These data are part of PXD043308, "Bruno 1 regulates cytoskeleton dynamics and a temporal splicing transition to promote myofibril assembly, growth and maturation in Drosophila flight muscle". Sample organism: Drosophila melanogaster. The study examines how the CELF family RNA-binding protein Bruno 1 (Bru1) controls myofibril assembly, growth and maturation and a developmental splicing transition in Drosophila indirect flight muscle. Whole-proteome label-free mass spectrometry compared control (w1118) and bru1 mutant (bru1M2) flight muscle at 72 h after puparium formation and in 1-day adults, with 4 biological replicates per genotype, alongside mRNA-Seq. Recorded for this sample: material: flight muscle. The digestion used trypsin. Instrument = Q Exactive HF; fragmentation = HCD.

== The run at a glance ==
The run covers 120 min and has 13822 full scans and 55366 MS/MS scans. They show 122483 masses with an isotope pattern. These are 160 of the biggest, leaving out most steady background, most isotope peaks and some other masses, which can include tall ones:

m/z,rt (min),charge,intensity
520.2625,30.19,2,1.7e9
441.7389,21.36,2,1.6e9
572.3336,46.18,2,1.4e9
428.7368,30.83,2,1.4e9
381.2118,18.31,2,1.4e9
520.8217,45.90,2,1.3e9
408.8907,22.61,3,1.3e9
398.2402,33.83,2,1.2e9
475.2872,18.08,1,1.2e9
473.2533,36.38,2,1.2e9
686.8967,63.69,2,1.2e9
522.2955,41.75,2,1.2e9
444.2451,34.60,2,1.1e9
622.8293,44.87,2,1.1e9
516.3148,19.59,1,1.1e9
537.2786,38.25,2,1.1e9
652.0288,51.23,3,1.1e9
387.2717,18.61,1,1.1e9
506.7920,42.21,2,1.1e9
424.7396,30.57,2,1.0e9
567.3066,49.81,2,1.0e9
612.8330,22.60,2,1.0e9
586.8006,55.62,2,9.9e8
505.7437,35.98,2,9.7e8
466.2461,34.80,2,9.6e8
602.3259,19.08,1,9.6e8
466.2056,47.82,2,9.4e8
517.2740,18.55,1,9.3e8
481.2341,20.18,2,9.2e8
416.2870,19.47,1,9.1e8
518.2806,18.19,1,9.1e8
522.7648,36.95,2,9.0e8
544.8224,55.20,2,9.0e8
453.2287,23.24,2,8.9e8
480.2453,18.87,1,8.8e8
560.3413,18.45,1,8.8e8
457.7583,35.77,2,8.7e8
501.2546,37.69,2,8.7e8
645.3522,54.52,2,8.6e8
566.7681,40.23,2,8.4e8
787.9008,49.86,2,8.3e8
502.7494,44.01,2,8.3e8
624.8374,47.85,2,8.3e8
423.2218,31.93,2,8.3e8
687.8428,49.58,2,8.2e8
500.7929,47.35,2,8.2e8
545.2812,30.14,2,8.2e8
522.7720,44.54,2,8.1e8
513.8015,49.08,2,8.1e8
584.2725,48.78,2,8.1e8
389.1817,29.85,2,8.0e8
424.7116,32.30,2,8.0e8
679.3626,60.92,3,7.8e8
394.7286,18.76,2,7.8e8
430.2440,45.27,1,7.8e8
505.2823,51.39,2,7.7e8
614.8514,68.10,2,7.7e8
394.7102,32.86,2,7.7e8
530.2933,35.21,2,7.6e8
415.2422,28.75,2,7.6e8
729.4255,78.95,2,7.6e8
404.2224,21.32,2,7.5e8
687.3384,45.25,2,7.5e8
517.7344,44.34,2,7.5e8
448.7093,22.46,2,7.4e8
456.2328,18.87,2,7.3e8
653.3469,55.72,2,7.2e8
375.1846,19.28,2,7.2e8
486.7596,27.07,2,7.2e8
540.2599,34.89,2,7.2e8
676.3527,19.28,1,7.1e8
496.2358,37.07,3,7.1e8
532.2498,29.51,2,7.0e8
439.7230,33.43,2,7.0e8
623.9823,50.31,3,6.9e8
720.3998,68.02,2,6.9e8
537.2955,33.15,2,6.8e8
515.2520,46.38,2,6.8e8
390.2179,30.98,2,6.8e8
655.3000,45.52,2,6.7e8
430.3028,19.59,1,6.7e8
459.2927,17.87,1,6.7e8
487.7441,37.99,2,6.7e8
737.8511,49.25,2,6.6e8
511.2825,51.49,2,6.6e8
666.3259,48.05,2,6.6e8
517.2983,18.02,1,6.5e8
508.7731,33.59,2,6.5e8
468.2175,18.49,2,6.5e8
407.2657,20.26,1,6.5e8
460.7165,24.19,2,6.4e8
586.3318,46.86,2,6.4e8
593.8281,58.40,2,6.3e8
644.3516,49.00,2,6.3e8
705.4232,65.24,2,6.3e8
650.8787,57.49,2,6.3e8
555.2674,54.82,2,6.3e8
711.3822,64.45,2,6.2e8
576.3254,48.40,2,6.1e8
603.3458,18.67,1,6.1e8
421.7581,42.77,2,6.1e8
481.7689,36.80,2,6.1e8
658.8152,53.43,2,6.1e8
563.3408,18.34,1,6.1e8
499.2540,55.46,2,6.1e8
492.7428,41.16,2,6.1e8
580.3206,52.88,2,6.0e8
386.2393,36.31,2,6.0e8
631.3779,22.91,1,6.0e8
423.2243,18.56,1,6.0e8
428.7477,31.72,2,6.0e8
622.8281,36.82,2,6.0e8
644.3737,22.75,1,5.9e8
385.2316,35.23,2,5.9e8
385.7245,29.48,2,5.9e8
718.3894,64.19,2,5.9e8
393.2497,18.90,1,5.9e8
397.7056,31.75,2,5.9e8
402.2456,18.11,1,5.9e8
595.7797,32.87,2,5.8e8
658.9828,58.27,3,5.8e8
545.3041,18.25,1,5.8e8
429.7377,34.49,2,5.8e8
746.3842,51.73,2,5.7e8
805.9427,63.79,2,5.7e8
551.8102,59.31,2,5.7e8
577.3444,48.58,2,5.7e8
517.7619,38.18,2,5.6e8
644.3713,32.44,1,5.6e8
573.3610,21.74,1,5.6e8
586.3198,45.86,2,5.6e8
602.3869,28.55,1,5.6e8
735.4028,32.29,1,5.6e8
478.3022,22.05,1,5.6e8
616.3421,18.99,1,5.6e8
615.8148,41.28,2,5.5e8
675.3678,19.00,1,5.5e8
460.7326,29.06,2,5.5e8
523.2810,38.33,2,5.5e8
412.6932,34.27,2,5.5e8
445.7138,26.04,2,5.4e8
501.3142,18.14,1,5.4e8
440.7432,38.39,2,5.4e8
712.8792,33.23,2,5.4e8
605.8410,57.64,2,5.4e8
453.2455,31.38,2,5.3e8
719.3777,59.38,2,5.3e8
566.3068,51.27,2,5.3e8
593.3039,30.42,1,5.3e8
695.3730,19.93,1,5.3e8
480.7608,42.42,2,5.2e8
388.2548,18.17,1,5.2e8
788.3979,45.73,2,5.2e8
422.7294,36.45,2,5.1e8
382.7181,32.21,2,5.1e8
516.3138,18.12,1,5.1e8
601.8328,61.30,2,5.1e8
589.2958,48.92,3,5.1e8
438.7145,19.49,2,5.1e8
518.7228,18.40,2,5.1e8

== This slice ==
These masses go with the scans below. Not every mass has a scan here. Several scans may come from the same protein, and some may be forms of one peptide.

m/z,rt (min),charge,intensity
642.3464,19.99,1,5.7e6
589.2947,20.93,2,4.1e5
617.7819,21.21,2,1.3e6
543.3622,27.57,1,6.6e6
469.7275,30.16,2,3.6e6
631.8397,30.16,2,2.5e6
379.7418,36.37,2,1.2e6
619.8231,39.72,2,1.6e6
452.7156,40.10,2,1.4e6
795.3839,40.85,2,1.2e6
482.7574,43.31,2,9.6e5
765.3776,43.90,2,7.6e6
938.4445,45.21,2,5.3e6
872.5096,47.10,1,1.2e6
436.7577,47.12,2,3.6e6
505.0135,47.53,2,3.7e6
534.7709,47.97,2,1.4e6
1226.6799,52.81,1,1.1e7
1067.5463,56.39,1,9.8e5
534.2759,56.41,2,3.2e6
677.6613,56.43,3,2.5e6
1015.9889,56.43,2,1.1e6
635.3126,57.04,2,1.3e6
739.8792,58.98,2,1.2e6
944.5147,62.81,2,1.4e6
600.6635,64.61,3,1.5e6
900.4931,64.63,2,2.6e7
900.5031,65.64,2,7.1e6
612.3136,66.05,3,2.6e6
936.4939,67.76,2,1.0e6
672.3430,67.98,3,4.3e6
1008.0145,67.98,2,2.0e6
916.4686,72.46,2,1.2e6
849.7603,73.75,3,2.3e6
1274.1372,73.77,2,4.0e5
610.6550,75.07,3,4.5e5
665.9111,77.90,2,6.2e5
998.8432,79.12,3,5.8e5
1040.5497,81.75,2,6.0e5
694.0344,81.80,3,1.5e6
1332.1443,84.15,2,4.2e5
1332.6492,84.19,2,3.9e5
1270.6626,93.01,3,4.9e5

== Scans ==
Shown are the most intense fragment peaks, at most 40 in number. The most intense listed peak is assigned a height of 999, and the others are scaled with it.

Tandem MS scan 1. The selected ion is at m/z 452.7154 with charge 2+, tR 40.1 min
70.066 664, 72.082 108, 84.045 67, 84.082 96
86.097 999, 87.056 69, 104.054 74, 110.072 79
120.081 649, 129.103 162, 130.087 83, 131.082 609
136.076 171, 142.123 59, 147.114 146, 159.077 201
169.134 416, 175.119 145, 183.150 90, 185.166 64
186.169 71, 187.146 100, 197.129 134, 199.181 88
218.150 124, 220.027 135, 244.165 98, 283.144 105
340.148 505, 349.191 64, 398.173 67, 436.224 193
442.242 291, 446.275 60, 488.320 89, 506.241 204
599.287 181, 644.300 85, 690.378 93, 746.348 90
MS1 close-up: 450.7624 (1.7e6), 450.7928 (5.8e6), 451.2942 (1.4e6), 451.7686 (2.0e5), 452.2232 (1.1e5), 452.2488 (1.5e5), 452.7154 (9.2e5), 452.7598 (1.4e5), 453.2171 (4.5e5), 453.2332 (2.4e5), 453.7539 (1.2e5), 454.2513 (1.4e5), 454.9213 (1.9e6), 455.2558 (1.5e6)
Ion assignments:
  147.114 y1+
  218.150 y2+
  349.191 y3+
  436.224 y4+
  599.287 y5+
  746.348 y6+
  159.077 b2+
  129.103 y1-H2O+
  130.087 y1-NH3+
  131.082 a2+
  398.173 internal FYS
  84.082 immonium K-NH3
  104.054 immonium M
  120.081 immonium F
  136.076 immonium Y
Candidates, best first: {"SAFYSMAK": "99%"}
Source protein: ABC-type glutathione-S-conjugate transporter (MRP, Q7KTC7)

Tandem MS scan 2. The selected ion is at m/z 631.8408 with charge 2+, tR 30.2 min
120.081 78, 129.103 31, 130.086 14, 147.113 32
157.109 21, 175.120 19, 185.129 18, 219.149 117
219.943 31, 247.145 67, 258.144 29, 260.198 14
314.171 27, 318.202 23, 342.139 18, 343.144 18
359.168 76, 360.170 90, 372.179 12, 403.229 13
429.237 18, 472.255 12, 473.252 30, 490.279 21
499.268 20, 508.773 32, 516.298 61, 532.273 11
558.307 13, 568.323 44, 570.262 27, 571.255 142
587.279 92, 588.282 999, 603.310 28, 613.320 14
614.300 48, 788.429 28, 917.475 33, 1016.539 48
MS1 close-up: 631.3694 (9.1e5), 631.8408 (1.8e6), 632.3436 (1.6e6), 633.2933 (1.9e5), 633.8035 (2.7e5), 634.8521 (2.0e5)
Ion assignments:
  147.113 y1+
  403.229 y3+
  532.273 y4+
  603.310 y5+
  788.429 y6+
  917.475 y7+
  1016.539 y8+
  508.773 y8++
  558.307 y9++
  247.145 b2+
  129.103 y1-H2O+
  130.086 y1-NH3+
  258.144 y2-NH3+
  219.149 a2+
  120.081 immonium F
Candidates, best first: {"FVVEK(+57.02)AEQQK": "75%", "something else": "25%"}
Source protein: Prohibitin 1 (Phb1, P24156), if the peptide is right

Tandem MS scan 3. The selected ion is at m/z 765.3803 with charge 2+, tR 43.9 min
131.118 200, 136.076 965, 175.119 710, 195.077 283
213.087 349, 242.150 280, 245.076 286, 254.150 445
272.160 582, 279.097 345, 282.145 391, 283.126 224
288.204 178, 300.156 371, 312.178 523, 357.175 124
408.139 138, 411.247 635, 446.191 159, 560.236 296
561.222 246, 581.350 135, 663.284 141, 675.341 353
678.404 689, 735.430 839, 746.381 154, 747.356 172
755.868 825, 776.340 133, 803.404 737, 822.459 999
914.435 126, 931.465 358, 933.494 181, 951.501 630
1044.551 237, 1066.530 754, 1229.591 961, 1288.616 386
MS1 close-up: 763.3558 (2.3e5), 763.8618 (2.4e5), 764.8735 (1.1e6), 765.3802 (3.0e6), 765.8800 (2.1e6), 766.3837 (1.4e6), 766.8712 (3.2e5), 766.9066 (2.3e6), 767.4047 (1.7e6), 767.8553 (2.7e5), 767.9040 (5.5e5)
Ion assignments:
  175.119 y1+
  288.204 y2+
  675.341 y7+
  746.381 y8+
  803.404 y9+
  931.465 y10+
  1044.551 y11+
  1288.616 y13+
  242.150 b2+
  357.175 b3+
  914.435 y10-NH3+
  282.145 internal GEL-H2O
  300.156 internal GEL
Candidates, best first: {"LQDELQGAGSGGELR": "99%"}
Source protein: Voltage-dependent calcium channel type D subunit alpha-1 (Ca-alpha1D, Q24270)

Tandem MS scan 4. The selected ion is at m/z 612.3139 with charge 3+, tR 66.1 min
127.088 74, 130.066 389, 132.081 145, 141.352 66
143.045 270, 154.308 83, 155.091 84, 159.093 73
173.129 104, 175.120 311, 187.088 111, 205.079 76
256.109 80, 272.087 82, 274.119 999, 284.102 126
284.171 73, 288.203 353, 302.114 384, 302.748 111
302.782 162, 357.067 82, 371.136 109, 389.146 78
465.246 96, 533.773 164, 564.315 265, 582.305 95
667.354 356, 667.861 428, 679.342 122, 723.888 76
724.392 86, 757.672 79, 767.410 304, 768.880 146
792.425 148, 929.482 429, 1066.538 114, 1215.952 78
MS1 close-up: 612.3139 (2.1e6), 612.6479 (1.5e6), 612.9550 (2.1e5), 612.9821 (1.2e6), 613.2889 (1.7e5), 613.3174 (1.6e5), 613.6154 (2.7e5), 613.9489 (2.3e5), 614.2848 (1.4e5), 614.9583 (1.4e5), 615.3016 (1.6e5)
Ion assignments:
  175.120 y1+
  288.203 y2+
  564.315 y4+
  679.342 y5+
  792.425 y6+
  929.482 y7+
  465.246 y7++
  1066.538 y8+
  533.773 y8++
  582.305 y9++
  667.354 y11++
  767.410 y13++
  302.114 b2+
  389.146 b3+
  284.102 b2-H2O+
  371.136 b3-H2O+
  274.119 a2+
  159.093 immonium W
  667.861 y11++ isotope
Candidates, best first: {"DWSILGPHHLDEFIR": "99%"}
Source protein: Voltage-dependent calcium channel type D subunit alpha-1 (Ca-alpha1D, Q24270)

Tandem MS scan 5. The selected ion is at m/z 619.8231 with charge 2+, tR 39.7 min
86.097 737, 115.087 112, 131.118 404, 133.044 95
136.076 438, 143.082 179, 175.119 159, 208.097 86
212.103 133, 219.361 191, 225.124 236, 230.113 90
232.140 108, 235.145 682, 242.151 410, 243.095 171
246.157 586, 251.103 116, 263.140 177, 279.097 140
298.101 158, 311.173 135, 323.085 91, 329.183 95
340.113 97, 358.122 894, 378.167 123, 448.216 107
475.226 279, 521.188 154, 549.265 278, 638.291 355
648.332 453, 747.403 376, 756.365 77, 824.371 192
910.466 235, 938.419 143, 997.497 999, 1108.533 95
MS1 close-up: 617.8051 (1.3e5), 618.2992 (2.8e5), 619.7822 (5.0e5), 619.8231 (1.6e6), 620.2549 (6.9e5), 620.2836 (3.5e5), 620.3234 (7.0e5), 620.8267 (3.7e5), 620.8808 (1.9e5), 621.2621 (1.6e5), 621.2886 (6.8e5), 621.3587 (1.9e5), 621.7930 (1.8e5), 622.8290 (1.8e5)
Ion assignments:
  175.119 y1+
  232.140 y2+
  448.216 y4+
  549.265 y5+
  648.332 y6+
  747.403 y7+
  910.466 y8+
  997.497 y9+
  242.151 b2+
  329.183 b3+
  1108.533 y10-NH3+
  225.124 b2-NH3+
  311.173 b3-H2O+
  235.145 internal YV-CO
  251.103 internal SY
  263.140 internal YV
  86.097 immonium L/I
  136.076 immonium Y
Candidates, best first: {"LQSYVVTSEGR": "99%"}
Source protein: Nidogen (Ndg, A1Z877)
Likely also present: AASANWYGGDAR (2+), giving b2+ 143.082, b3+ 230.113, y2+ 246.157, y5+ 475.226, y6+ 638.291, y7+ 824.371, y8+ 938.419

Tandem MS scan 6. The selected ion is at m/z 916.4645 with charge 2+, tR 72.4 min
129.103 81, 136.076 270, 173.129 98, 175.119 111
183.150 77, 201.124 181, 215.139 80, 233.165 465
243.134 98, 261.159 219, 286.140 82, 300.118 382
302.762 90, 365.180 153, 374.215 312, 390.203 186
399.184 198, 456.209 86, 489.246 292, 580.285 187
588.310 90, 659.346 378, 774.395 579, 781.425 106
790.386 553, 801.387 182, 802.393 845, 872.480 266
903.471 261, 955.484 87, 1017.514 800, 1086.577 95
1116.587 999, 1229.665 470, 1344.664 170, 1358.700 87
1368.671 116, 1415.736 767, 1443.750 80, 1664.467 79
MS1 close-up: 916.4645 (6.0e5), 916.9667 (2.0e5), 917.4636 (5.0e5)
Ion assignments:
  175.119 y1+
  374.215 y3+
  489.246 y4+
  588.310 y5+
  659.346 y6+
  790.386 y7+
  903.471 y8+
  1017.514 y9+
  1116.587 y10+
  1229.665 y11+
  1358.700 y12+
  1415.736 y13+
  300.118 b3-H2O+
  399.184 b4-H2O+
  456.209 b5-H2O+
  173.129 internal TV-CO
  201.124 internal TV
  215.139 internal EI-CO
  243.134 internal EI
  286.140 internal VGE
Candidates, best first: {"ESTVGEIVNLMAVDAQR": "99%"}
Source protein: ABC-type glutathione-S-conjugate transporter (MRP, Q7KTC7)

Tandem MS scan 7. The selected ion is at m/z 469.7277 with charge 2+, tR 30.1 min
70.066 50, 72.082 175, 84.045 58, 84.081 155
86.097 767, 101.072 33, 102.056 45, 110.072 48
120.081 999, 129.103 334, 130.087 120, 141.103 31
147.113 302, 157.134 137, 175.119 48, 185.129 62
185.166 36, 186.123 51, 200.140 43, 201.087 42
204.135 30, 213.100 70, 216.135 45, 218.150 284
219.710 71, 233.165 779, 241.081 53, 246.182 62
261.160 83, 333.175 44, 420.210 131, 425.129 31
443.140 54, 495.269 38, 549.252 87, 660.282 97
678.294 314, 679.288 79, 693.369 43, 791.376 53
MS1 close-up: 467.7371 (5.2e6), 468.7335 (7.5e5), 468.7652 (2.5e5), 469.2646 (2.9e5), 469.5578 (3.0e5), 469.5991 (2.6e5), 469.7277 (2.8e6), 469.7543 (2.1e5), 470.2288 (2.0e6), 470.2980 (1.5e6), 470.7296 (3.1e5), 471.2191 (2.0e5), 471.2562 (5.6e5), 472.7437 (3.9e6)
Ion assignments:
  147.113 y1+
  218.150 y2+
  333.175 y3+
  420.210 y4+
  549.252 y5+
  678.294 y6+
  791.376 y7+
  261.160 b2+
  129.103 y1-H2O+
  130.087 y1-NH3+
  200.140 y2-H2O+
  660.282 y6-H2O+
  233.165 a2+
  84.045 immonium E-H2O
  84.081 immonium K-NH3
  86.097 immonium L/I
  102.056 immonium E
  120.081 immonium F
Candidates, best first: {"FIEESDAK": "99%"}
Source protein: ABC-type glutathione-S-conjugate transporter (MRP, Q7KTC7)

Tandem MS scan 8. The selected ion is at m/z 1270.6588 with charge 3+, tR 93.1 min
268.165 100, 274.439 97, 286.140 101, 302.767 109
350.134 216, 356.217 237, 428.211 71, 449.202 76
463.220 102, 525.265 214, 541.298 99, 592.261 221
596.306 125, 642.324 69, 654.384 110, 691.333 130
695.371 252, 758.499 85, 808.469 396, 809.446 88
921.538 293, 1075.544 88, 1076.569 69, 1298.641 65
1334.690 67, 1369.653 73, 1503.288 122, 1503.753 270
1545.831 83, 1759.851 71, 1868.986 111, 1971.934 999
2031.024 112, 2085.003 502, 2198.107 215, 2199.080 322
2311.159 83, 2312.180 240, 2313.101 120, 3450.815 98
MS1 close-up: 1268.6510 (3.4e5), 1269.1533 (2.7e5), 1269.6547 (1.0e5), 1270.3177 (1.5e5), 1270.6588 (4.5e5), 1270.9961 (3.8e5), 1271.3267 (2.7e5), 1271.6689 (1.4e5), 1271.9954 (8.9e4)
Ion assignments:
  1076.569 y9+
  1759.851 y14+
  1971.934 y16+
  2085.003 y17+
  2198.107 y18+
  2311.159 y19+
  1298.641 y22++
  1503.288 y27++
  356.217 b3+
  268.165 internal VPA
  286.140 internal GEV
  350.134 internal YGE
  449.202 internal YGEV
  463.220 internal EIYG
  525.265 internal PAVAAD
  2312.180 y19+ isotope
Candidates, best first: {"IEIYGEVPAVAADAVLILPDYVEEYTFERPGELK as its M+1 isotope": "90%"}
Source protein: Nidogen (Ndg, A1Z877)

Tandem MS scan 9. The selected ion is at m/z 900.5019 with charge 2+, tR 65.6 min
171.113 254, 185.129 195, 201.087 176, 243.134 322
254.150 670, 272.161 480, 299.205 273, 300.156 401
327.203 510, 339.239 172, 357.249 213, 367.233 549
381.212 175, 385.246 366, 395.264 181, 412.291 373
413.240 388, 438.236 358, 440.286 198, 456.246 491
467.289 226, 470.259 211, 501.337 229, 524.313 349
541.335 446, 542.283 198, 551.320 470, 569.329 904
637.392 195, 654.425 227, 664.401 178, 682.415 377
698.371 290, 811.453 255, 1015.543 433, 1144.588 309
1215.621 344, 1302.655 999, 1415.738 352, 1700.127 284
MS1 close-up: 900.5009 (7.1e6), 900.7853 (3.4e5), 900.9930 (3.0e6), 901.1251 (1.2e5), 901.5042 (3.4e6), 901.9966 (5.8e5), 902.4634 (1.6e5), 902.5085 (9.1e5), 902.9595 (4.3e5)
Ion assignments:
  501.337 y5+
  1015.543 y11+
  1144.588 y12+
  1215.621 y13+
  1302.655 y14+
  1415.738 y15+
  185.129 b2+
  272.161 b3+
  385.246 b4+
  254.150 b3-H2O+
  367.233 b4-H2O+
  357.249 a4+
Candidates, best first: {"LASIISAEGDAEAAGLLAK": "90%"}
Source protein: Prohibitin 1 (Phb1, P24156)

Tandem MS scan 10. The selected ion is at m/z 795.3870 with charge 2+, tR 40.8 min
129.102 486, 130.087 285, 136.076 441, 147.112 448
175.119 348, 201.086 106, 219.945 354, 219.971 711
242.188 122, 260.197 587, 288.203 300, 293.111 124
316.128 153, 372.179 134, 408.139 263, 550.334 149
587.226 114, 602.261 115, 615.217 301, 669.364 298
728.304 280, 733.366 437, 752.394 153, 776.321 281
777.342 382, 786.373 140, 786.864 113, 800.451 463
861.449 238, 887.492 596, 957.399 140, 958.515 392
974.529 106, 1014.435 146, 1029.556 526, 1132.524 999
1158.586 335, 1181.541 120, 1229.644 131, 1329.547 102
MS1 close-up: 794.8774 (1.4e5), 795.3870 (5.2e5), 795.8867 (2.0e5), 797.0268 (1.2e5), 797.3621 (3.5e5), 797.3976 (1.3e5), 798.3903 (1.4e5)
Ion assignments:
  147.112 y1+
  800.451 y8+
  887.492 y9+
  958.515 y10+
  1029.556 y11+
  1158.586 y12+
  1229.644 y13+
  129.102 y1-H2O+
  130.087 y1-NH3+
  786.373 p-H2O++
  786.864 p-NH3++
Candidates, best first: {"SGSEAEAASPTALAAEK": "90%"}
Source protein: UBX domain-containing protein 4 (anon-WO0172774.24, Q9Y114)

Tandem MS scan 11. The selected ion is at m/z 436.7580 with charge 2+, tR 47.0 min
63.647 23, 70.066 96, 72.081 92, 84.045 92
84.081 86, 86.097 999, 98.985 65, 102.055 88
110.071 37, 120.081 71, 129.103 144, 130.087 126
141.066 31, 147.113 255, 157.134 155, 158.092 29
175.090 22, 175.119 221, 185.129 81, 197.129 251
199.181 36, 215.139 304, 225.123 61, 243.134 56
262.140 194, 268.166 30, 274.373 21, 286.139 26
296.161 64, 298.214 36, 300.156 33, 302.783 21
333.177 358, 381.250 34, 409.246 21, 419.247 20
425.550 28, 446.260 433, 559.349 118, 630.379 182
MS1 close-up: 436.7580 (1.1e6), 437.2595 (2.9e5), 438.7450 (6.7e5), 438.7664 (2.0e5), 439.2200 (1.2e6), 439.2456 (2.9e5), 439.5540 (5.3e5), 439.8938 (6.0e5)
Ion assignments:
  147.113 y1+
  262.140 y2+
  333.177 y3+
  446.260 y4+
  559.349 y5+
  630.379 y6+
  243.134 b2+
  129.103 y1-H2O+
  130.087 y1-NH3+
  225.123 b2-H2O+
  296.161 b3-H2O+
  409.246 b4-H2O+
  102.055 a1+
  215.139 a2+
  157.134 internal LA-CO
  185.129 internal LA
  298.214 internal LAL
  300.156 internal LAD
  84.045 immonium E-H2O
  84.081 immonium K-NH3
  86.097 immonium L/I
Candidates, best first: {"ELALLADK": "99%"}
Source protein: LD30155p (lost, Q9VN21)

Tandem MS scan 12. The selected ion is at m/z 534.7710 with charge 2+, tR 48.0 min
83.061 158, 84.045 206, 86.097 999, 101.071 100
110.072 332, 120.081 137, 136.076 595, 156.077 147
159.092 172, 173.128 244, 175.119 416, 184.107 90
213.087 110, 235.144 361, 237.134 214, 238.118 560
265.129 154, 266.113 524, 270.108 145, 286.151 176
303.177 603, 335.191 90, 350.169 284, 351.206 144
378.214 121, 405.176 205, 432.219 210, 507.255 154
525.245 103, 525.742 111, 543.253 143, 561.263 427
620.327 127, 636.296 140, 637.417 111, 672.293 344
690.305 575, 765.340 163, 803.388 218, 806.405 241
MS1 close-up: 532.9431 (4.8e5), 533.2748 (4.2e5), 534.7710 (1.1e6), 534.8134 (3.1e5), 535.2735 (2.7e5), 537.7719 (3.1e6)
Ion assignments:
  335.191 y3+
  620.327 y6+
  806.405 y7+
  803.388 b7-H2O+
  235.144 a2+
  86.097 immonium L/I
  136.076 immonium Y
  159.092 immonium W
Candidates, best first: {"VYWGDISTK": "70%", "KHLEEQER": "10%", "something else": "20%"}
More than one peptide fits the precursor and some of the fragments.
Source protein: Nidogen (Ndg, A1Z877), if the peptide is right

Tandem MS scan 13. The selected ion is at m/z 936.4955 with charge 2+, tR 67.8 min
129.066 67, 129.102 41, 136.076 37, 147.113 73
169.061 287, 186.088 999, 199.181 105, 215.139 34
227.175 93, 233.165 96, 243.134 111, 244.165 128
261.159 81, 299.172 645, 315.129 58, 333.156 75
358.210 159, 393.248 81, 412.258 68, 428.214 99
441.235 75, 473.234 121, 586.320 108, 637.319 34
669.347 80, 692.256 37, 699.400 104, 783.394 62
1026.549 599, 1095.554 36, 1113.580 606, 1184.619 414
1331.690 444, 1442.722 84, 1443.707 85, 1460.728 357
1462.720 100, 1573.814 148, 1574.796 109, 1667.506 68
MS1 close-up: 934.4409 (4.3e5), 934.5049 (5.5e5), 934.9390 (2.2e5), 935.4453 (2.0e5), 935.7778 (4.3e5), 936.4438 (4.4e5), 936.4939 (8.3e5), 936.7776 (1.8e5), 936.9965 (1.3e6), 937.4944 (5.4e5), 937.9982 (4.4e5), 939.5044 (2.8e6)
Ion assignments:
  147.113 y1+
  244.165 y2+
  358.210 y3+
  473.234 y4+
  586.320 y5+
  699.400 y6+
  1026.549 y9+
  1113.580 y10+
  1184.619 y11+
  1331.690 y12+
  1460.728 y13+
  1573.814 y14+
  186.088 b2+
  299.172 b3+
  412.258 b4+
  129.102 y1-H2O+
  1442.722 y13-H2O+
  1443.707 y13-NH3+
  169.061 b2-NH3+
  199.181 internal II-CO
  215.139 internal IE-CO
  227.175 internal II
  243.134 internal IE
  441.235 internal PTEL
  669.347 internal PTELLD
Candidates, best first: {"GQIIEFASPTELLDNPK": "99%"}
Source protein: ABC-type glutathione-S-conjugate transporter (MRP, Q7KTC7)

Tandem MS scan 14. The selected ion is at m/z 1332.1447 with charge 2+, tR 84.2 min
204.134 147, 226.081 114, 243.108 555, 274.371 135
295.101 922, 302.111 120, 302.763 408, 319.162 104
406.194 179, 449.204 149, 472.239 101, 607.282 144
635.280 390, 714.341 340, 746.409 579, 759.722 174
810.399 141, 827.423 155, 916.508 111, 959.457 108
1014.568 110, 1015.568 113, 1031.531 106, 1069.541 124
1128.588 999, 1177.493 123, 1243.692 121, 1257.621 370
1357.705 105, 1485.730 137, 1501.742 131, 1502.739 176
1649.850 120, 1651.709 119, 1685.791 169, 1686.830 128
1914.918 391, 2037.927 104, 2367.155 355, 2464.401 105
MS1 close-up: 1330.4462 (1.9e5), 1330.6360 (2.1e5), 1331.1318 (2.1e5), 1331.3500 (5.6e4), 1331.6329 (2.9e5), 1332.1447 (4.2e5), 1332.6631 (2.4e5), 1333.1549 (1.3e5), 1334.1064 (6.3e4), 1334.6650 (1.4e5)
Ion assignments:
  204.134 y2+
  319.162 y3+
  406.194 y4+
  746.409 y8+
  916.508 y10+
  1031.531 y11+
  1128.588 y12+
  1257.621 y13+
  1485.730 y15+
  1685.791 y17+
  1914.918 y19+
  449.204 b4+
  635.280 b5+
  959.457 b8-H2O+
  607.282 a5+
  302.111 internal DW
Candidates, best first: {"GYLDWITQAEDIEPDAVGGLISDGK as its M+1 isotope": "99%"}
Source protein: Voltage-dependent calcium channel type D subunit alpha-1 (Ca-alpha1D, Q24270)

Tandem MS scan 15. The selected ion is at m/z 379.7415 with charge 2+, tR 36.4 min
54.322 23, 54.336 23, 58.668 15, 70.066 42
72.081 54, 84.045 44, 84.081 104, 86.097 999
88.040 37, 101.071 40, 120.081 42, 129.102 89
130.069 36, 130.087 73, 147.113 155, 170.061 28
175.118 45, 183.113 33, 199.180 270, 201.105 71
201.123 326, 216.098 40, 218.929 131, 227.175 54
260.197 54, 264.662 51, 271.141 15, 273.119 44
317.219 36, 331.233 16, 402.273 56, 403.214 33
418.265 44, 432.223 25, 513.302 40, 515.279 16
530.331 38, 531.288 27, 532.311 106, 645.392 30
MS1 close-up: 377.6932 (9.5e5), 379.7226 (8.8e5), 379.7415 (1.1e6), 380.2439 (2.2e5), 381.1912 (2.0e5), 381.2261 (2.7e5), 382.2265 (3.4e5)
Ion assignments:
  147.113 y1+
  260.197 y2+
  317.219 y3+
  418.265 y4+
  532.311 y5+
  645.392 y6+
  227.175 b2+
  129.102 y1-H2O+
  130.087 y1-NH3+
  201.123 y4-NH3++
  515.279 y5-NH3+
  199.180 a2+
  216.098 internal NT
  273.119 internal NTG
  84.081 immonium K-NH3
  86.097 immonium L/I
Candidates, best first: {"LLNTGLK": "95%"}
Source protein: ABC-type glutathione-S-conjugate transporter (MRP, Q7KTC7)

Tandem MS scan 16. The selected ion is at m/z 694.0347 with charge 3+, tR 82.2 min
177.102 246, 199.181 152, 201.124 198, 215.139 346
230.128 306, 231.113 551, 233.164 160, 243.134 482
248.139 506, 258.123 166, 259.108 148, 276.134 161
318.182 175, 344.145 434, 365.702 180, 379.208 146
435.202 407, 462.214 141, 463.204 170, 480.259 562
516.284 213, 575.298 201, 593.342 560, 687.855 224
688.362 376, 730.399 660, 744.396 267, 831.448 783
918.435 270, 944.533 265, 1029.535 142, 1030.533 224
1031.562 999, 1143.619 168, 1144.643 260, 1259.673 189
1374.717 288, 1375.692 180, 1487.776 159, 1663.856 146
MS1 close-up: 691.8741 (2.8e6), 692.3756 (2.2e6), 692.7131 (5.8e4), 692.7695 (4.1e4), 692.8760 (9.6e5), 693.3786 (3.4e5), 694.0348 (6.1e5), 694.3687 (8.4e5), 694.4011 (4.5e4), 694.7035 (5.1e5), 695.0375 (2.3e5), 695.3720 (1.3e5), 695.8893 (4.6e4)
Ion assignments:
  379.208 y3+
  480.259 y4+
  593.342 y5+
  730.399 y6+
  365.702 y6++
  831.448 y7+
  944.533 y8+
  1031.562 y9+
  516.284 y9++
  1144.643 y10+
  1259.673 y11+
  1374.717 y12+
  687.855 y12++
  744.396 y13++
  276.134 b2+
  258.123 b2-H2O+
  259.108 b2-NH3+
  462.214 b4-H2O+
  463.204 b4-NH3+
  575.298 b5-H2O+
  918.435 b8-H2O+
  248.139 a2+
  688.362 p-NH3+++
  201.124 internal IS
  215.139 internal LT
  318.182 internal GFI
  344.145 internal LDD
Candidates, best first: {"QFGFILDDISLTHLTFGR": "99%"}
Source protein: Prohibitin 1 (Phb1, P24156)

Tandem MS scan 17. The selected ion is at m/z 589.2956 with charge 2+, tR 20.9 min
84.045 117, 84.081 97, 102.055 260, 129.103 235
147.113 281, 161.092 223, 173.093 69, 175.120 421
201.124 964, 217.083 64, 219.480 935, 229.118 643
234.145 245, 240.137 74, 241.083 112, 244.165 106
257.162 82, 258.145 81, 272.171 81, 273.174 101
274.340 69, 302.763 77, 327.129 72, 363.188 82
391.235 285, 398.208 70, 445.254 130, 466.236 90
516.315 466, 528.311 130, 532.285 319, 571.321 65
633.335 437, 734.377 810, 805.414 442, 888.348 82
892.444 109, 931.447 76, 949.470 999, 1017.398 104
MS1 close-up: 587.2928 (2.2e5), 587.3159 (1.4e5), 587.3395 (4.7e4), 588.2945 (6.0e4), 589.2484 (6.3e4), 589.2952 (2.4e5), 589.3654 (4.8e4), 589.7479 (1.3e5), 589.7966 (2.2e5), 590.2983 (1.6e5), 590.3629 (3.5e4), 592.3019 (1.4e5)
Ion assignments:
  175.120 y1+
  445.254 y5+
  532.285 y6+
  633.335 y7+
  734.377 y8+
  805.414 y9+
  892.444 y10+
  949.470 y11+
  229.118 b2+
  931.447 y11-H2O+
  466.236 y11-H2O++
  201.124 a2+
  258.145 a3+
  173.093 internal AT
  84.045 immonium E-H2O
  102.055 immonium E
Candidates, best first: {"VEGSATTSGAAAR": "99%"}
Source protein: UBX domain-containing protein 4 (anon-WO0172774.24, Q9Y114)

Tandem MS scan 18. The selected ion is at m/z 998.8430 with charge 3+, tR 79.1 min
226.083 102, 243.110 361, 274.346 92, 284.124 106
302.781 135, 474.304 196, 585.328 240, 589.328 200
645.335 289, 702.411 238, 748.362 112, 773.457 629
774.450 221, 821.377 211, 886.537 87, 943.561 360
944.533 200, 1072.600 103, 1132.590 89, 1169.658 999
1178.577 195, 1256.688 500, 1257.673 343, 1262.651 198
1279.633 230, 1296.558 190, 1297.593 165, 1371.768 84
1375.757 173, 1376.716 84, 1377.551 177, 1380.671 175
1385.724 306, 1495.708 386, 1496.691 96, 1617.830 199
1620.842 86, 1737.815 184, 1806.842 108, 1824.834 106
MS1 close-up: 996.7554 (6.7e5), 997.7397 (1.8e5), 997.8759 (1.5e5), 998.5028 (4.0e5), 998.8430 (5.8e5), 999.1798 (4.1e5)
Ion assignments:
  474.304 y4+
  589.328 y5+
  702.411 y6+
  773.457 y7+
  886.537 y8+
  943.561 y9+
  1072.600 y10+
  1169.658 y11+
  585.328 y11++
  1256.688 y12+
  1385.724 y13+
  821.377 b7+
  1178.577 b10+
  1279.633 b11+
  1380.671 b12+
  1495.708 b13+
  748.362 b13++
  1737.815 b15+
  1824.834 b16+
  1806.842 b16-H2O+
  284.124 internal PEG
Candidates, best first: {"YDGTDLRPFITTDIESPEGIAIDVISR as its M+1 isotope": "99%"}
Source protein: Nidogen (Ndg, A1Z877)

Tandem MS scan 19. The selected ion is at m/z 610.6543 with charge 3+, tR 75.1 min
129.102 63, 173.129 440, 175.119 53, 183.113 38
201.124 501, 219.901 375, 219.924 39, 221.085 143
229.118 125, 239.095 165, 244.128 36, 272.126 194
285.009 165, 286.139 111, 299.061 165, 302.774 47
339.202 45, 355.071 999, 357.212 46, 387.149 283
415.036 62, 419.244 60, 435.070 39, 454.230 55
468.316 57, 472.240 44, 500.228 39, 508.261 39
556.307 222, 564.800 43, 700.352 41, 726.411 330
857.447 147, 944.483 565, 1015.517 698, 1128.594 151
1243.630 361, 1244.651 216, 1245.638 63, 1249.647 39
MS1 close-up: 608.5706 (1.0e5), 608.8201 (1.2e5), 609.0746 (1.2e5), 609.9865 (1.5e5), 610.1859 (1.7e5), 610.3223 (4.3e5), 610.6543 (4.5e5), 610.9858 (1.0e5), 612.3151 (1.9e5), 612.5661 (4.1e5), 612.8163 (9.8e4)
Ion assignments:
  175.119 y1+
  419.244 y3+
  556.307 y4+
  726.411 y6+
  857.447 y7+
  944.483 y8+
  1015.517 y9+
  508.261 y9++
  1128.594 y10+
  564.800 y10++
  1243.630 y11+
  201.124 b2+
  700.352 b7+
  183.113 b2-H2O+
  173.129 a2+
  229.118 internal ID
  272.126 internal DGV
  286.139 internal IDG
  387.149 internal DGVD
Candidates, best first: {"ISIDGVDIASMGLHMLR as its M+2 isotope": "99%"}
Source protein: ABC-type glutathione-S-conjugate transporter (MRP, Q7KTC7)

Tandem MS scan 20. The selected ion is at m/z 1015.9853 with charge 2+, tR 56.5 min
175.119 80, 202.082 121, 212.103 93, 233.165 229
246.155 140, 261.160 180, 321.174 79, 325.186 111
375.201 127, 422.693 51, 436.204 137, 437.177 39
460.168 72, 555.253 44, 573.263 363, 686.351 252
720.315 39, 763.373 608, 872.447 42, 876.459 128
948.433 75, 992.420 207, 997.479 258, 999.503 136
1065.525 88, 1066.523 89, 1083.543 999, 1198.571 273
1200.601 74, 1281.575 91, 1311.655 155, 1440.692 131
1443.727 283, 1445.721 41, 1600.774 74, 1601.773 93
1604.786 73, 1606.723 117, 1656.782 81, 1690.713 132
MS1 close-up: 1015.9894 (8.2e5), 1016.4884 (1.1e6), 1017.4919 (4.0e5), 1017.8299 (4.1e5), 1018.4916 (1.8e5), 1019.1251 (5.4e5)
Ion assignments:
  321.174 y3+
  436.204 y4+
  573.263 y5+
  686.351 y6+
  872.447 y8+
  1083.543 y10+
  1198.571 y11+
  1311.655 y12+
  1440.692 y13+
  1656.782 y15+
  261.160 b2+
  375.201 b3+
  720.315 b6+
  948.433 b8+
  555.253 y5-H2O+
  1065.525 y10-H2O+
  1066.523 y10-NH3+
  233.165 a2+
  202.082 internal NS
  212.103 internal PN
  460.168 internal NSEE
Candidates, best first: {"FLNSEELDPNSVLHDSSK": "99%"}
Source protein: ABC-type glutathione-S-conjugate transporter (MRP, Q7KTC7)

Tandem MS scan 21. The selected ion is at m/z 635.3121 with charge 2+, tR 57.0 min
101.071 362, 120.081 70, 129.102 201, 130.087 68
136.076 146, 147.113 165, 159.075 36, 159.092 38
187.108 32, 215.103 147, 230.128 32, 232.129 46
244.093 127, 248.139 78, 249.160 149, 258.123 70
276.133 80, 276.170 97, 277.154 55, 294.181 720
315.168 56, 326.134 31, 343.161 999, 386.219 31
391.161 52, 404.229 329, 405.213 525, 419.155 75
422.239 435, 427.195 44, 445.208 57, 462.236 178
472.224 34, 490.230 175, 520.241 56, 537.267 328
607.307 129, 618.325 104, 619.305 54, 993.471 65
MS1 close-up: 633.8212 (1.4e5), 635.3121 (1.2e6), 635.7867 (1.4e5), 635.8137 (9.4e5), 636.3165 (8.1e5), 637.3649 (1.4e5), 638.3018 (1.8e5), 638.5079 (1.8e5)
Ion assignments:
  147.113 y1+
  607.307 y5+
  993.471 y8+
  277.154 b2+
  129.102 y1-H2O+
  130.087 y1-NH3+
  405.213 y3-H2O+
  249.160 a2+
  120.081 immonium F
  136.076 immonium Y
  159.092 immonium W
Candidates, best first: {"LYAWEPSFEK": "80%", "LYAWEPSEFK": "5%"}
Two adjacent residues could be the other way round.
Source protein: ABC-type glutathione-S-conjugate transporter (MRP, Q7KTC7), if the peptide is right

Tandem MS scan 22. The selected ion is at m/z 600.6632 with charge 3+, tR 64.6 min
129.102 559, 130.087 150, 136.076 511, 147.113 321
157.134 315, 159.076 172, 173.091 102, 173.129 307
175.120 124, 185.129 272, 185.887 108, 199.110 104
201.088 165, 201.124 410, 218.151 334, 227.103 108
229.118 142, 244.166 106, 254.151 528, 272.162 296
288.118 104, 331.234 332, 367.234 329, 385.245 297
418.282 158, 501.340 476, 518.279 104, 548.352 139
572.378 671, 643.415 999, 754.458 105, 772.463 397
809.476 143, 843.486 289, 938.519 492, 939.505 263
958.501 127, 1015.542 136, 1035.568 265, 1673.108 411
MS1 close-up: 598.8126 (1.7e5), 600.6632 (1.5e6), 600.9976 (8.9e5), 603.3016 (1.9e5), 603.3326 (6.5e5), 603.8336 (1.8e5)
Same neutral mass as scan 9, at another charge. Shared peaks include that scan's b2+, b3+, b4+, y5+ and y11+.
Ion assignments:
  147.113 y1+
  218.151 y2+
  331.234 y3+
  501.340 y5+
  572.378 y6+
  643.415 y7+
  772.463 y8+
  843.486 y9+
  1015.542 y11+
  185.129 b2+
  272.162 b3+
  385.245 b4+
  129.102 y1-H2O+
  130.087 y1-NH3+
  201.124 y2-NH3+
  254.151 b3-H2O+
  367.234 b4-H2O+
  157.134 a2+
  244.166 a3+
  159.076 internal AS
  173.091 internal AE-CO
  201.088 internal AE
  288.118 internal SAE
Candidates, best first: {"LASIISAEGDAEAAGLLAK": "99%"}
Source protein: Prohibitin 1 (Phb1, P24156)

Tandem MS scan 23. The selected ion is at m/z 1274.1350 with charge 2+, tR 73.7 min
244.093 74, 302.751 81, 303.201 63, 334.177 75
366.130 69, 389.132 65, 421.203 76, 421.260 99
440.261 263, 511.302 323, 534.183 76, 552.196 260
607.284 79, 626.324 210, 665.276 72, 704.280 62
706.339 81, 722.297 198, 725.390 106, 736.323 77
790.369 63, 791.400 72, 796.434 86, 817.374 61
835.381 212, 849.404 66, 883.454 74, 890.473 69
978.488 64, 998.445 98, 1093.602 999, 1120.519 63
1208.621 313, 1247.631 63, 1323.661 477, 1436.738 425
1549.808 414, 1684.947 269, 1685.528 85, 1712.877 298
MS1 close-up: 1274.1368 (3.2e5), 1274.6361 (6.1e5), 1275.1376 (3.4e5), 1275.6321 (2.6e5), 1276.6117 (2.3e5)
Ion assignments:
  303.201 y3+
  440.261 y4+
  511.302 y5+
  626.324 y6+
  725.390 y7+
  796.434 y8+
  883.454 y9+
  1093.602 y11+
  1208.621 y12+
  1323.661 y13+
  1436.738 y14+
  1549.808 y15+
  1712.877 y16+
  334.177 b3+
  421.203 b4+
  607.284 b6+
  722.297 b7+
  835.381 b8+
  998.445 b9+
  704.280 b7-H2O+
  817.374 b8-H2O+
  366.130 internal YSD
  389.132 internal SDAD
Candidates, best first: {"AVYSDADLYLLDDPLSAVDAHVGK": "99%"}
Source protein: ABC-type glutathione-S-conjugate transporter (MRP, Q7KTC7)

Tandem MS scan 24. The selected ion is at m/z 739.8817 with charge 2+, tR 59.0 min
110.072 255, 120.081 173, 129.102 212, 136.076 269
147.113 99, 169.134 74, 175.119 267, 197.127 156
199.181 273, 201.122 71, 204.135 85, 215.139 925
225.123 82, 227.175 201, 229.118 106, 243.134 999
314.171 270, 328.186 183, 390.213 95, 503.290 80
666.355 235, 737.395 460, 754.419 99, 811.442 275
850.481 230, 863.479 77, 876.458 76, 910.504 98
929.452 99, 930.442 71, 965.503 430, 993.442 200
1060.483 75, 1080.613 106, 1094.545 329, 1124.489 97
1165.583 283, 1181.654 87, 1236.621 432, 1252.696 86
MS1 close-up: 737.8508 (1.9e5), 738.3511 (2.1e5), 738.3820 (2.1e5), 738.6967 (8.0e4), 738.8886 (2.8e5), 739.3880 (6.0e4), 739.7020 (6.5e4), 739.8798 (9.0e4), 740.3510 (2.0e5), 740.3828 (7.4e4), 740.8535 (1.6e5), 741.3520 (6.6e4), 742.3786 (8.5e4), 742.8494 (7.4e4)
Ion assignments:
  175.119 y1+
  503.290 y4+
  666.355 y5+
  737.395 y6+
  850.481 y7+
  965.503 y8+
  1094.545 y9+
  1165.583 y10+
  1236.621 y11+
  243.134 b2+
  314.171 b3+
  225.123 b2-H2O+
  215.139 a2+
  201.122 internal LS
  229.118 internal DI
  136.076 immonium Y
Candidates, best first: {"IEAAEDIAYQLSR": "99%"}
Source protein: Prohibitin 1 (Phb1, P24156)

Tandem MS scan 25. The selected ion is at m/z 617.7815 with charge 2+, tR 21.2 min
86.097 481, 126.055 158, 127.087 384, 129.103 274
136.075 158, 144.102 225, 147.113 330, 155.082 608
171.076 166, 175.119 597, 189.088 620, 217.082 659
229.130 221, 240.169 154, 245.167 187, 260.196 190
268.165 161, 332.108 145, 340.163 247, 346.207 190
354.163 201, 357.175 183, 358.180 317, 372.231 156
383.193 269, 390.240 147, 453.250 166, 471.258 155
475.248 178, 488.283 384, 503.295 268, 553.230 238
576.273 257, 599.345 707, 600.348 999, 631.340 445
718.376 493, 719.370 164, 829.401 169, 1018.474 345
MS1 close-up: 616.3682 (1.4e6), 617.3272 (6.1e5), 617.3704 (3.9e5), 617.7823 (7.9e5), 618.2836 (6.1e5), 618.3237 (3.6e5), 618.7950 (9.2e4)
Ion assignments:
  147.113 y1+
  346.207 y4+
  475.248 y5+
  631.340 y7+
  718.376 y8+
  1018.474 y11+
  217.082 b2+
  129.103 y1-H2O+
  829.401 y9-NH3+
  189.088 a2+
  357.175 internal GVEA
Candidates, best first: {"SEGDQSGVEAGAK": "99%"}
Source protein: LD30155p (lost, Q9VN21)

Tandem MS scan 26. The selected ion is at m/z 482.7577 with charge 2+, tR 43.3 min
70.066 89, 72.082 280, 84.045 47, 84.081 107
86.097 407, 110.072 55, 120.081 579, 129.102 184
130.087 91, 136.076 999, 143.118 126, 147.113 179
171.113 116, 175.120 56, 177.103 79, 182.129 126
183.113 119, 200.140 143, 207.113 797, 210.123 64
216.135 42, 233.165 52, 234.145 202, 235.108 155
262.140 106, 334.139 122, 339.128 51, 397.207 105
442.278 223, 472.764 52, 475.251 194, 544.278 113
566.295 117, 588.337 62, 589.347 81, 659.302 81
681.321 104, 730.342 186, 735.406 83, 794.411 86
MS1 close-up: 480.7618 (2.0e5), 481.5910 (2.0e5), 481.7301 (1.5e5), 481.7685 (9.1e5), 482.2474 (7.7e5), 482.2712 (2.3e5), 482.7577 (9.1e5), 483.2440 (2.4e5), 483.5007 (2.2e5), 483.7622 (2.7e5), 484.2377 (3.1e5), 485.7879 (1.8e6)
Ion assignments:
  175.120 y1+
  566.295 y4+
  681.321 y5+
  794.411 y6+
  171.113 b2+
  544.278 b5-H2O+
  143.118 a2+
  72.082 immonium V
  84.045 immonium E-H2O
  86.097 immonium L/I
  136.076 immonium Y
Candidates, best first: {"VALDYVER": "65%", "something else": "35%"}
Source protein: Nidogen (Ndg, A1Z877), if the peptide is right

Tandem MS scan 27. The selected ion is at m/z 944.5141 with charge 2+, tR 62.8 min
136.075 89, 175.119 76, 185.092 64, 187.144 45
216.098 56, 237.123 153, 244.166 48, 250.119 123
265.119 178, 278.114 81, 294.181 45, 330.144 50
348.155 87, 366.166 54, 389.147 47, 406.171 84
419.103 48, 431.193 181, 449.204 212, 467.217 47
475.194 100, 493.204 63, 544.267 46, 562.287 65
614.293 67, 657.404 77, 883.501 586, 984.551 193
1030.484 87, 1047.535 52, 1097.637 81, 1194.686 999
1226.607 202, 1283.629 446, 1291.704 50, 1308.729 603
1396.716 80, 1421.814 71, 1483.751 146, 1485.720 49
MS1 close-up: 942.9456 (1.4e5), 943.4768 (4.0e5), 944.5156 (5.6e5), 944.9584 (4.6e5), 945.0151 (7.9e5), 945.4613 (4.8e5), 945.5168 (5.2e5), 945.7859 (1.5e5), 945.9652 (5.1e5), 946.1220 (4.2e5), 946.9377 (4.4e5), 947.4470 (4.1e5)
Ion assignments:
  175.119 y1+
  657.404 y6+
  883.501 y8+
  984.551 y9+
  1097.637 y10+
  1194.686 y11+
  1308.729 y12+
  1421.814 y13+
  265.119 b2+
  366.166 b3+
  467.217 b4+
  1291.704 y12-NH3+
  348.155 b3-H2O+
  449.204 b4-H2O+
  562.287 b5-H2O+
  237.123 a2+
  136.075 immonium Y
Candidates, best first: {"TYTTINPLTPELGAQLR": "99%"}
Source protein: Nidogen (Ndg, A1Z877)
Likely also present: NYQSIGPVSSLEFYER (2+), giving b2+ 278.114, b3+ 406.171, b4+ 493.204, y4+ 614.293, y8+ 1030.484, y10+ 1226.607, y11+ 1283.629, y12+ 1396.716, y13+ 1483.751

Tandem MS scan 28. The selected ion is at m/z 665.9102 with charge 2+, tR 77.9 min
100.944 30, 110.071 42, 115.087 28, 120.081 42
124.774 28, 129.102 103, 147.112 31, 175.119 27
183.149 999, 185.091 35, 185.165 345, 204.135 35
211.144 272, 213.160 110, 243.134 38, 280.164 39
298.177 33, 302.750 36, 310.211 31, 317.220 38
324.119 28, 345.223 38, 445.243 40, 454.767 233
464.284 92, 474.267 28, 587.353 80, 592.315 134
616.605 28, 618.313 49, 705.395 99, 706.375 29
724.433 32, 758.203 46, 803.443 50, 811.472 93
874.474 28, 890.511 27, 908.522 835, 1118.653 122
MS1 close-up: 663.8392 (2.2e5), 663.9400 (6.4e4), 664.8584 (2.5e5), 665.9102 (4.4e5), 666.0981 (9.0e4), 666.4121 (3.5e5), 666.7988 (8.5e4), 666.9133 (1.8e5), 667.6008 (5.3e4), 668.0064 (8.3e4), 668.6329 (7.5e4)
Ion assignments:
  147.112 y1+
  204.135 y2+
  317.220 y3+
  464.284 y4+
  724.433 y6+
  811.472 y7+
  908.522 y8+
  454.767 y8++
  1118.653 y10+
  213.160 b2+
  310.211 b3+
  129.102 y1-H2O+
  890.511 y8-H2O+
  185.165 a2+
  183.149 internal PI-CO
  185.091 internal PS
  211.144 internal PI
  280.164 internal IPS-H2O
  298.177 internal IPS
  445.243 internal PSLF
  592.315 internal PSLFF
  705.395 internal PSLFFI
  120.081 immonium F
Candidates, best first: {"IVPIPSLFFIGK": "99%"}
Source protein: UBX domain-containing protein 4 (anon-WO0172774.24, Q9Y114)

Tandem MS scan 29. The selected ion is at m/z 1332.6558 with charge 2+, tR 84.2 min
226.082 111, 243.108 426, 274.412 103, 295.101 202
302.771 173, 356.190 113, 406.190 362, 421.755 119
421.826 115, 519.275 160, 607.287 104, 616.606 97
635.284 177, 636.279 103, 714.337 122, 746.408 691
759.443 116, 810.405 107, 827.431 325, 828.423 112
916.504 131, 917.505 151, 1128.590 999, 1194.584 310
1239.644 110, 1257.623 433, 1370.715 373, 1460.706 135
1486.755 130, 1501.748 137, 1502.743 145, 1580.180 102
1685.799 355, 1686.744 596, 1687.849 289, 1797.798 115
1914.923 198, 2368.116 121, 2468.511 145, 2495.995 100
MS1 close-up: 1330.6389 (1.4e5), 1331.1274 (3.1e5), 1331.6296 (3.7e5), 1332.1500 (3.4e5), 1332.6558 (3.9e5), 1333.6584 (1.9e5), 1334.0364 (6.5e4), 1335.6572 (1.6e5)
Ion assignments:
  406.190 y4+
  519.275 y5+
  746.408 y8+
  916.504 y10+
  1128.590 y12+
  1257.623 y13+
  1370.715 y14+
  1685.799 y17+
  1914.923 y19+
  635.284 b5+
  1239.644 y13-H2O+
  607.287 a5+
  917.505 y10+ isotope
Candidates, best first: {"GYLDWITQAEDIEPDAVGGLISDGK as its M+2 isotope": "90%"}
Source protein: Voltage-dependent calcium channel type D subunit alpha-1 (Ca-alpha1D, Q24270)

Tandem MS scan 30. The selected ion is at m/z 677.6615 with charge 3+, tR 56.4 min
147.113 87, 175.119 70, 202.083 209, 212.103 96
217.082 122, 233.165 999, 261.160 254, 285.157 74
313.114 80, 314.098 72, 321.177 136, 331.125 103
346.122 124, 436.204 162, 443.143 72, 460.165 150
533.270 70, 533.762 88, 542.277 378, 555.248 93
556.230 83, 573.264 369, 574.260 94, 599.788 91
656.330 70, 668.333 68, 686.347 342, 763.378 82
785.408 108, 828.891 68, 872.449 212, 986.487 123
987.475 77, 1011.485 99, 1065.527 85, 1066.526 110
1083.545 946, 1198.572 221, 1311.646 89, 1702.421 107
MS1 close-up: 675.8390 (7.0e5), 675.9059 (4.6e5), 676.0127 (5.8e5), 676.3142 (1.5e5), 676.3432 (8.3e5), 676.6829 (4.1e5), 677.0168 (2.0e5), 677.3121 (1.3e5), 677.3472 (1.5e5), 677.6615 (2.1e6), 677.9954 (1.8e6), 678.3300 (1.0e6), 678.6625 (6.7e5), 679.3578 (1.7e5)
The same neutral mass as scan 20, in a different charge state and at about the same time. Recurring here: scan 20's y3+, y4+, y5+, y6+, y8+, y10+, y11+ and y12+.
Ion assignments:
  147.113 y1+
  321.177 y3+
  436.204 y4+
  573.264 y5+
  686.347 y6+
  785.408 y7+
  872.449 y8+
  986.487 y9+
  1083.545 y10+
  542.277 y10++
  1198.572 y11+
  599.788 y11++
  1311.646 y12+
  656.330 y12++
  828.891 y15++
  261.160 b2+
  555.248 y5-H2O+
  556.230 y5-NH3+
  668.333 y6-H2O+
  1065.527 y10-H2O+
  1066.526 y10-NH3+
  533.270 y10-H2O++
  533.762 y10-NH3++
  233.165 a2+
  202.083 internal NS
  212.103 internal PN
  217.082 internal SE
  313.114 internal NSE-H2O
  331.125 internal NSE
  346.122 internal SEE
  460.165 internal NSEE
Candidates, best first: {"FLNSEELDPNSVLHDSSK": "99%"}
Source protein: ABC-type glutathione-S-conjugate transporter (MRP, Q7KTC7)

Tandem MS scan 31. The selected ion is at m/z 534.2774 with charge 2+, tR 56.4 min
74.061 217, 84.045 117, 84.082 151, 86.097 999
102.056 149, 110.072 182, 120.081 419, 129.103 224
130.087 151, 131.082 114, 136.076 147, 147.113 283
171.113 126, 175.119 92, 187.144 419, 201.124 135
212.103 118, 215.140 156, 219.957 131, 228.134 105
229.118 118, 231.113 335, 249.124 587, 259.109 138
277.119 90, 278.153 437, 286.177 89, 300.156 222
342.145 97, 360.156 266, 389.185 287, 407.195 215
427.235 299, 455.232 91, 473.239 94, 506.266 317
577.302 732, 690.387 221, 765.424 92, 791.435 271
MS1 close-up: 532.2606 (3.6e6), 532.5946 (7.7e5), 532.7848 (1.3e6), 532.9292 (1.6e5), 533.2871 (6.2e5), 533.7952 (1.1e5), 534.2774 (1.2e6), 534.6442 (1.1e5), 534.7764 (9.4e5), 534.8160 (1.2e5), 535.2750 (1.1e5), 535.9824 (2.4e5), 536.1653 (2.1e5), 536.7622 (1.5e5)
Ion assignments:
  147.113 y1+
  278.153 y2+
  407.195 y3+
  506.266 y4+
  577.302 y5+
  690.387 y6+
  791.435 y7+
  277.119 b2+
  129.103 y1-H2O+
  130.087 y1-NH3+
  389.185 y3-H2O+
  259.109 b2-H2O+
  360.156 b3-H2O+
  473.239 b4-H2O+
  102.056 a1+
  249.124 a2+
  171.113 internal AV
  187.144 internal TL-CO
  201.124 internal VE-CO
  215.140 internal TL
  229.118 internal VE
  286.177 internal TLA
  300.156 internal AVE
  74.061 immonium T
  84.045 immonium E-H2O
  84.082 immonium K-NH3
  86.097 immonium L/I
  120.081 immonium F
Candidates, best first: {"EFTLAVEMK": "99%"}
Source protein: Prohibitin 1 (Phb1, P24156)

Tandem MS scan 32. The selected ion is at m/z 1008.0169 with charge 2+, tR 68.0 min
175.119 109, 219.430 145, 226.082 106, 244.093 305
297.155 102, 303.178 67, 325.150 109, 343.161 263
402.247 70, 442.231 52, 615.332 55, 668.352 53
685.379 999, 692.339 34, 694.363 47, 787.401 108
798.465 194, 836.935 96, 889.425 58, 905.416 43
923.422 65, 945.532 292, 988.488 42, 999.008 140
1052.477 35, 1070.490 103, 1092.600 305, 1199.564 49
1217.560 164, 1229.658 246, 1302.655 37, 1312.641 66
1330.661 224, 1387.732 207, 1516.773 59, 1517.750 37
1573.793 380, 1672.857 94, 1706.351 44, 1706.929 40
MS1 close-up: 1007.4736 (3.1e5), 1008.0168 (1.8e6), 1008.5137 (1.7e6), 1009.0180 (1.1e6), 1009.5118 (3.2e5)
Ion assignments:
  175.119 y1+
  303.178 y2+
  402.247 y3+
  685.379 y5+
  798.465 y6+
  945.532 y7+
  1092.600 y8+
  1229.658 y9+
  615.332 y9++
  1387.732 y11+
  694.363 y11++
  1516.773 y12+
  1573.793 y13+
  787.401 y13++
  1672.857 y14+
  836.935 y14++
  244.093 b2+
  343.161 b3+
  442.231 b4+
  923.422 b9+
  1070.490 b10+
  1217.560 b11+
  668.352 y5-NH3+
  226.082 b2-H2O+
  325.150 b3-H2O+
  905.416 b9-H2O+
  1052.477 b10-H2O+
  1312.641 b12-H2O+
  999.008 p-H2O++
Candidates, best first: {"ENVVGEGTHFFIPWVQR": "99%"}
Source protein: Prohibitin 1 (Phb1, P24156)

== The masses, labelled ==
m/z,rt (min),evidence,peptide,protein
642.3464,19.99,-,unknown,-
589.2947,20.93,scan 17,VEGSATTSGAAAR,UBX domain-containing protein 4 (Q9Y114)
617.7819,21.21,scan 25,SEGDQSGVEAGAK,lost
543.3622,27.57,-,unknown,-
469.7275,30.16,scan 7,FIEESDAK,MRP
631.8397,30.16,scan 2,FVVEK(+57.02)AEQQK (uncertain),"Phb1, if the peptide is right"
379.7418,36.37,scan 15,LLNTGLK,MRP
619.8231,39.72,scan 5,LQSYVVTSEGR,Ndg
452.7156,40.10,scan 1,SAFYSMAK,MRP
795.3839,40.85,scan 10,SGSEAEAASPTALAAEK,UBX domain-containing protein 4 (Q9Y114)
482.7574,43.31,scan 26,VALDYVER (uncertain),"Ndg, if the peptide is right"
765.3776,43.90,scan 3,LQDELQGAGSGGELR,Ca-alpha1D
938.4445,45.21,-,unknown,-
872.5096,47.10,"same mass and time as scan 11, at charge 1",ELALLADK,lost
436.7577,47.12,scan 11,ELALLADK,lost
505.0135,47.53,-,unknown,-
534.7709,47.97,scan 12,VYWGDISTK (uncertain),"Ndg, if the peptide is right"
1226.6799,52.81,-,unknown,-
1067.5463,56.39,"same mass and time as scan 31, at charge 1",EFTLAVEMK,Phb1
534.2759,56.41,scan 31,EFTLAVEMK,Phb1
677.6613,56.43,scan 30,FLNSEELDPNSVLHDSSK,MRP
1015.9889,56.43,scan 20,FLNSEELDPNSVLHDSSK,MRP
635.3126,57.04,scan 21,LYAWEPSFEK (uncertain),"MRP, if the peptide is right"
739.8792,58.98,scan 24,IEAAEDIAYQLSR,Phb1
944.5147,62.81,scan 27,TYTTINPLTPELGAQLR,Ndg
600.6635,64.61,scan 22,LASIISAEGDAEAAGLLAK,Phb1
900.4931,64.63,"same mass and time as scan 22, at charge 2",LASIISAEGDAEAAGLLAK,Phb1
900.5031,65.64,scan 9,LASIISAEGDAEAAGLLAK,Phb1
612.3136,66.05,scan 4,DWSILGPHHLDEFIR,Ca-alpha1D
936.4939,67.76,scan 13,GQIIEFASPTELLDNPK,MRP
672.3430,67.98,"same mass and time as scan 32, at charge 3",ENVVGEGTHFFIPWVQR,Phb1
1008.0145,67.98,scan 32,ENVVGEGTHFFIPWVQR,Phb1
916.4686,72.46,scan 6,ESTVGEIVNLMAVDAQR,MRP
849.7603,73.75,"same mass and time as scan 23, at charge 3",AVYSDADLYLLDDPLSAVDAHVGK,MRP
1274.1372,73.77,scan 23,AVYSDADLYLLDDPLSAVDAHVGK,MRP
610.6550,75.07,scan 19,ISIDGVDIASMGLHMLR as its M+2 isotope,MRP
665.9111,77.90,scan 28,IVPIPSLFFIGK,UBX domain-containing protein 4 (Q9Y114)
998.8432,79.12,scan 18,YDGTDLRPFITTDIESPEGIAIDVISR as its M+1 isotope,Ndg
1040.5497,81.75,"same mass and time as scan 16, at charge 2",QFGFILDDISLTHLTFGR,Phb1
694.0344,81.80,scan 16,QFGFILDDISLTHLTFGR,Phb1
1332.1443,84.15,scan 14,GYLDWITQAEDIEPDAVGGLISDGK as its M+1 isotope,Ca-alpha1D
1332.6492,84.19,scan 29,GYLDWITQAEDIEPDAVGGLISDGK as its M+2 isotope,Ca-alpha1D
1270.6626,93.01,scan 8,IEIYGEVPAVAADAVLILPDYVEEYTFERPGELK as its M+1 isotope,Ndg

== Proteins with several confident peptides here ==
- Scans 1, 6, 7, 13, 15, 19, 20, 23 and 30: 8 peptides of ABC-type glutathione-S-conjugate transporter (MRP, Q7KTC7). These scans cover residues 426-442, 628-645, 784-807, 1068-1074, 1190-1197, 1367-1383 and 1519-1543 of its 1548 residues. Scan 21 may belong here too.
- Scans 3, 4, 14 and 29: 3 peptides of Voltage-dependent calcium channel type D subunit alpha-1 (Ca-alpha1D, Q24270). These scans cover residues 909-933, 1935-1949 and 2232-2246 of its 2516 residues.
- Scans 5, 8, 18 and 27: 4 peptides of Nidogen (Ndg, A1Z877). These scans cover residues 348-375, 439-472 and 1101-1127 of its 1350 residues. Scans 12 and 26 may belong here too.
- Scans 9, 16, 22, 24, 31 and 32: 5 peptides of Prohibitin 1 (Phb1, P24156). These scans cover residues 47-63, 160-186, 208-226 and 241-253 of its 276 residues. Scan 2 may belong here too.
- Scans 10, 17 and 28: 3 peptides of UBX domain-containing protein 4 (anon-WO0172774.24, Q9Y114). These scans cover residues 75-86, 211-227 and 234-246 of its 656 residues.
- Scans 11 and 25: 2 peptides of LD30155p (lost, Q9VN21). These scans cover residues 99-106 and 347-359 of its 545 residues.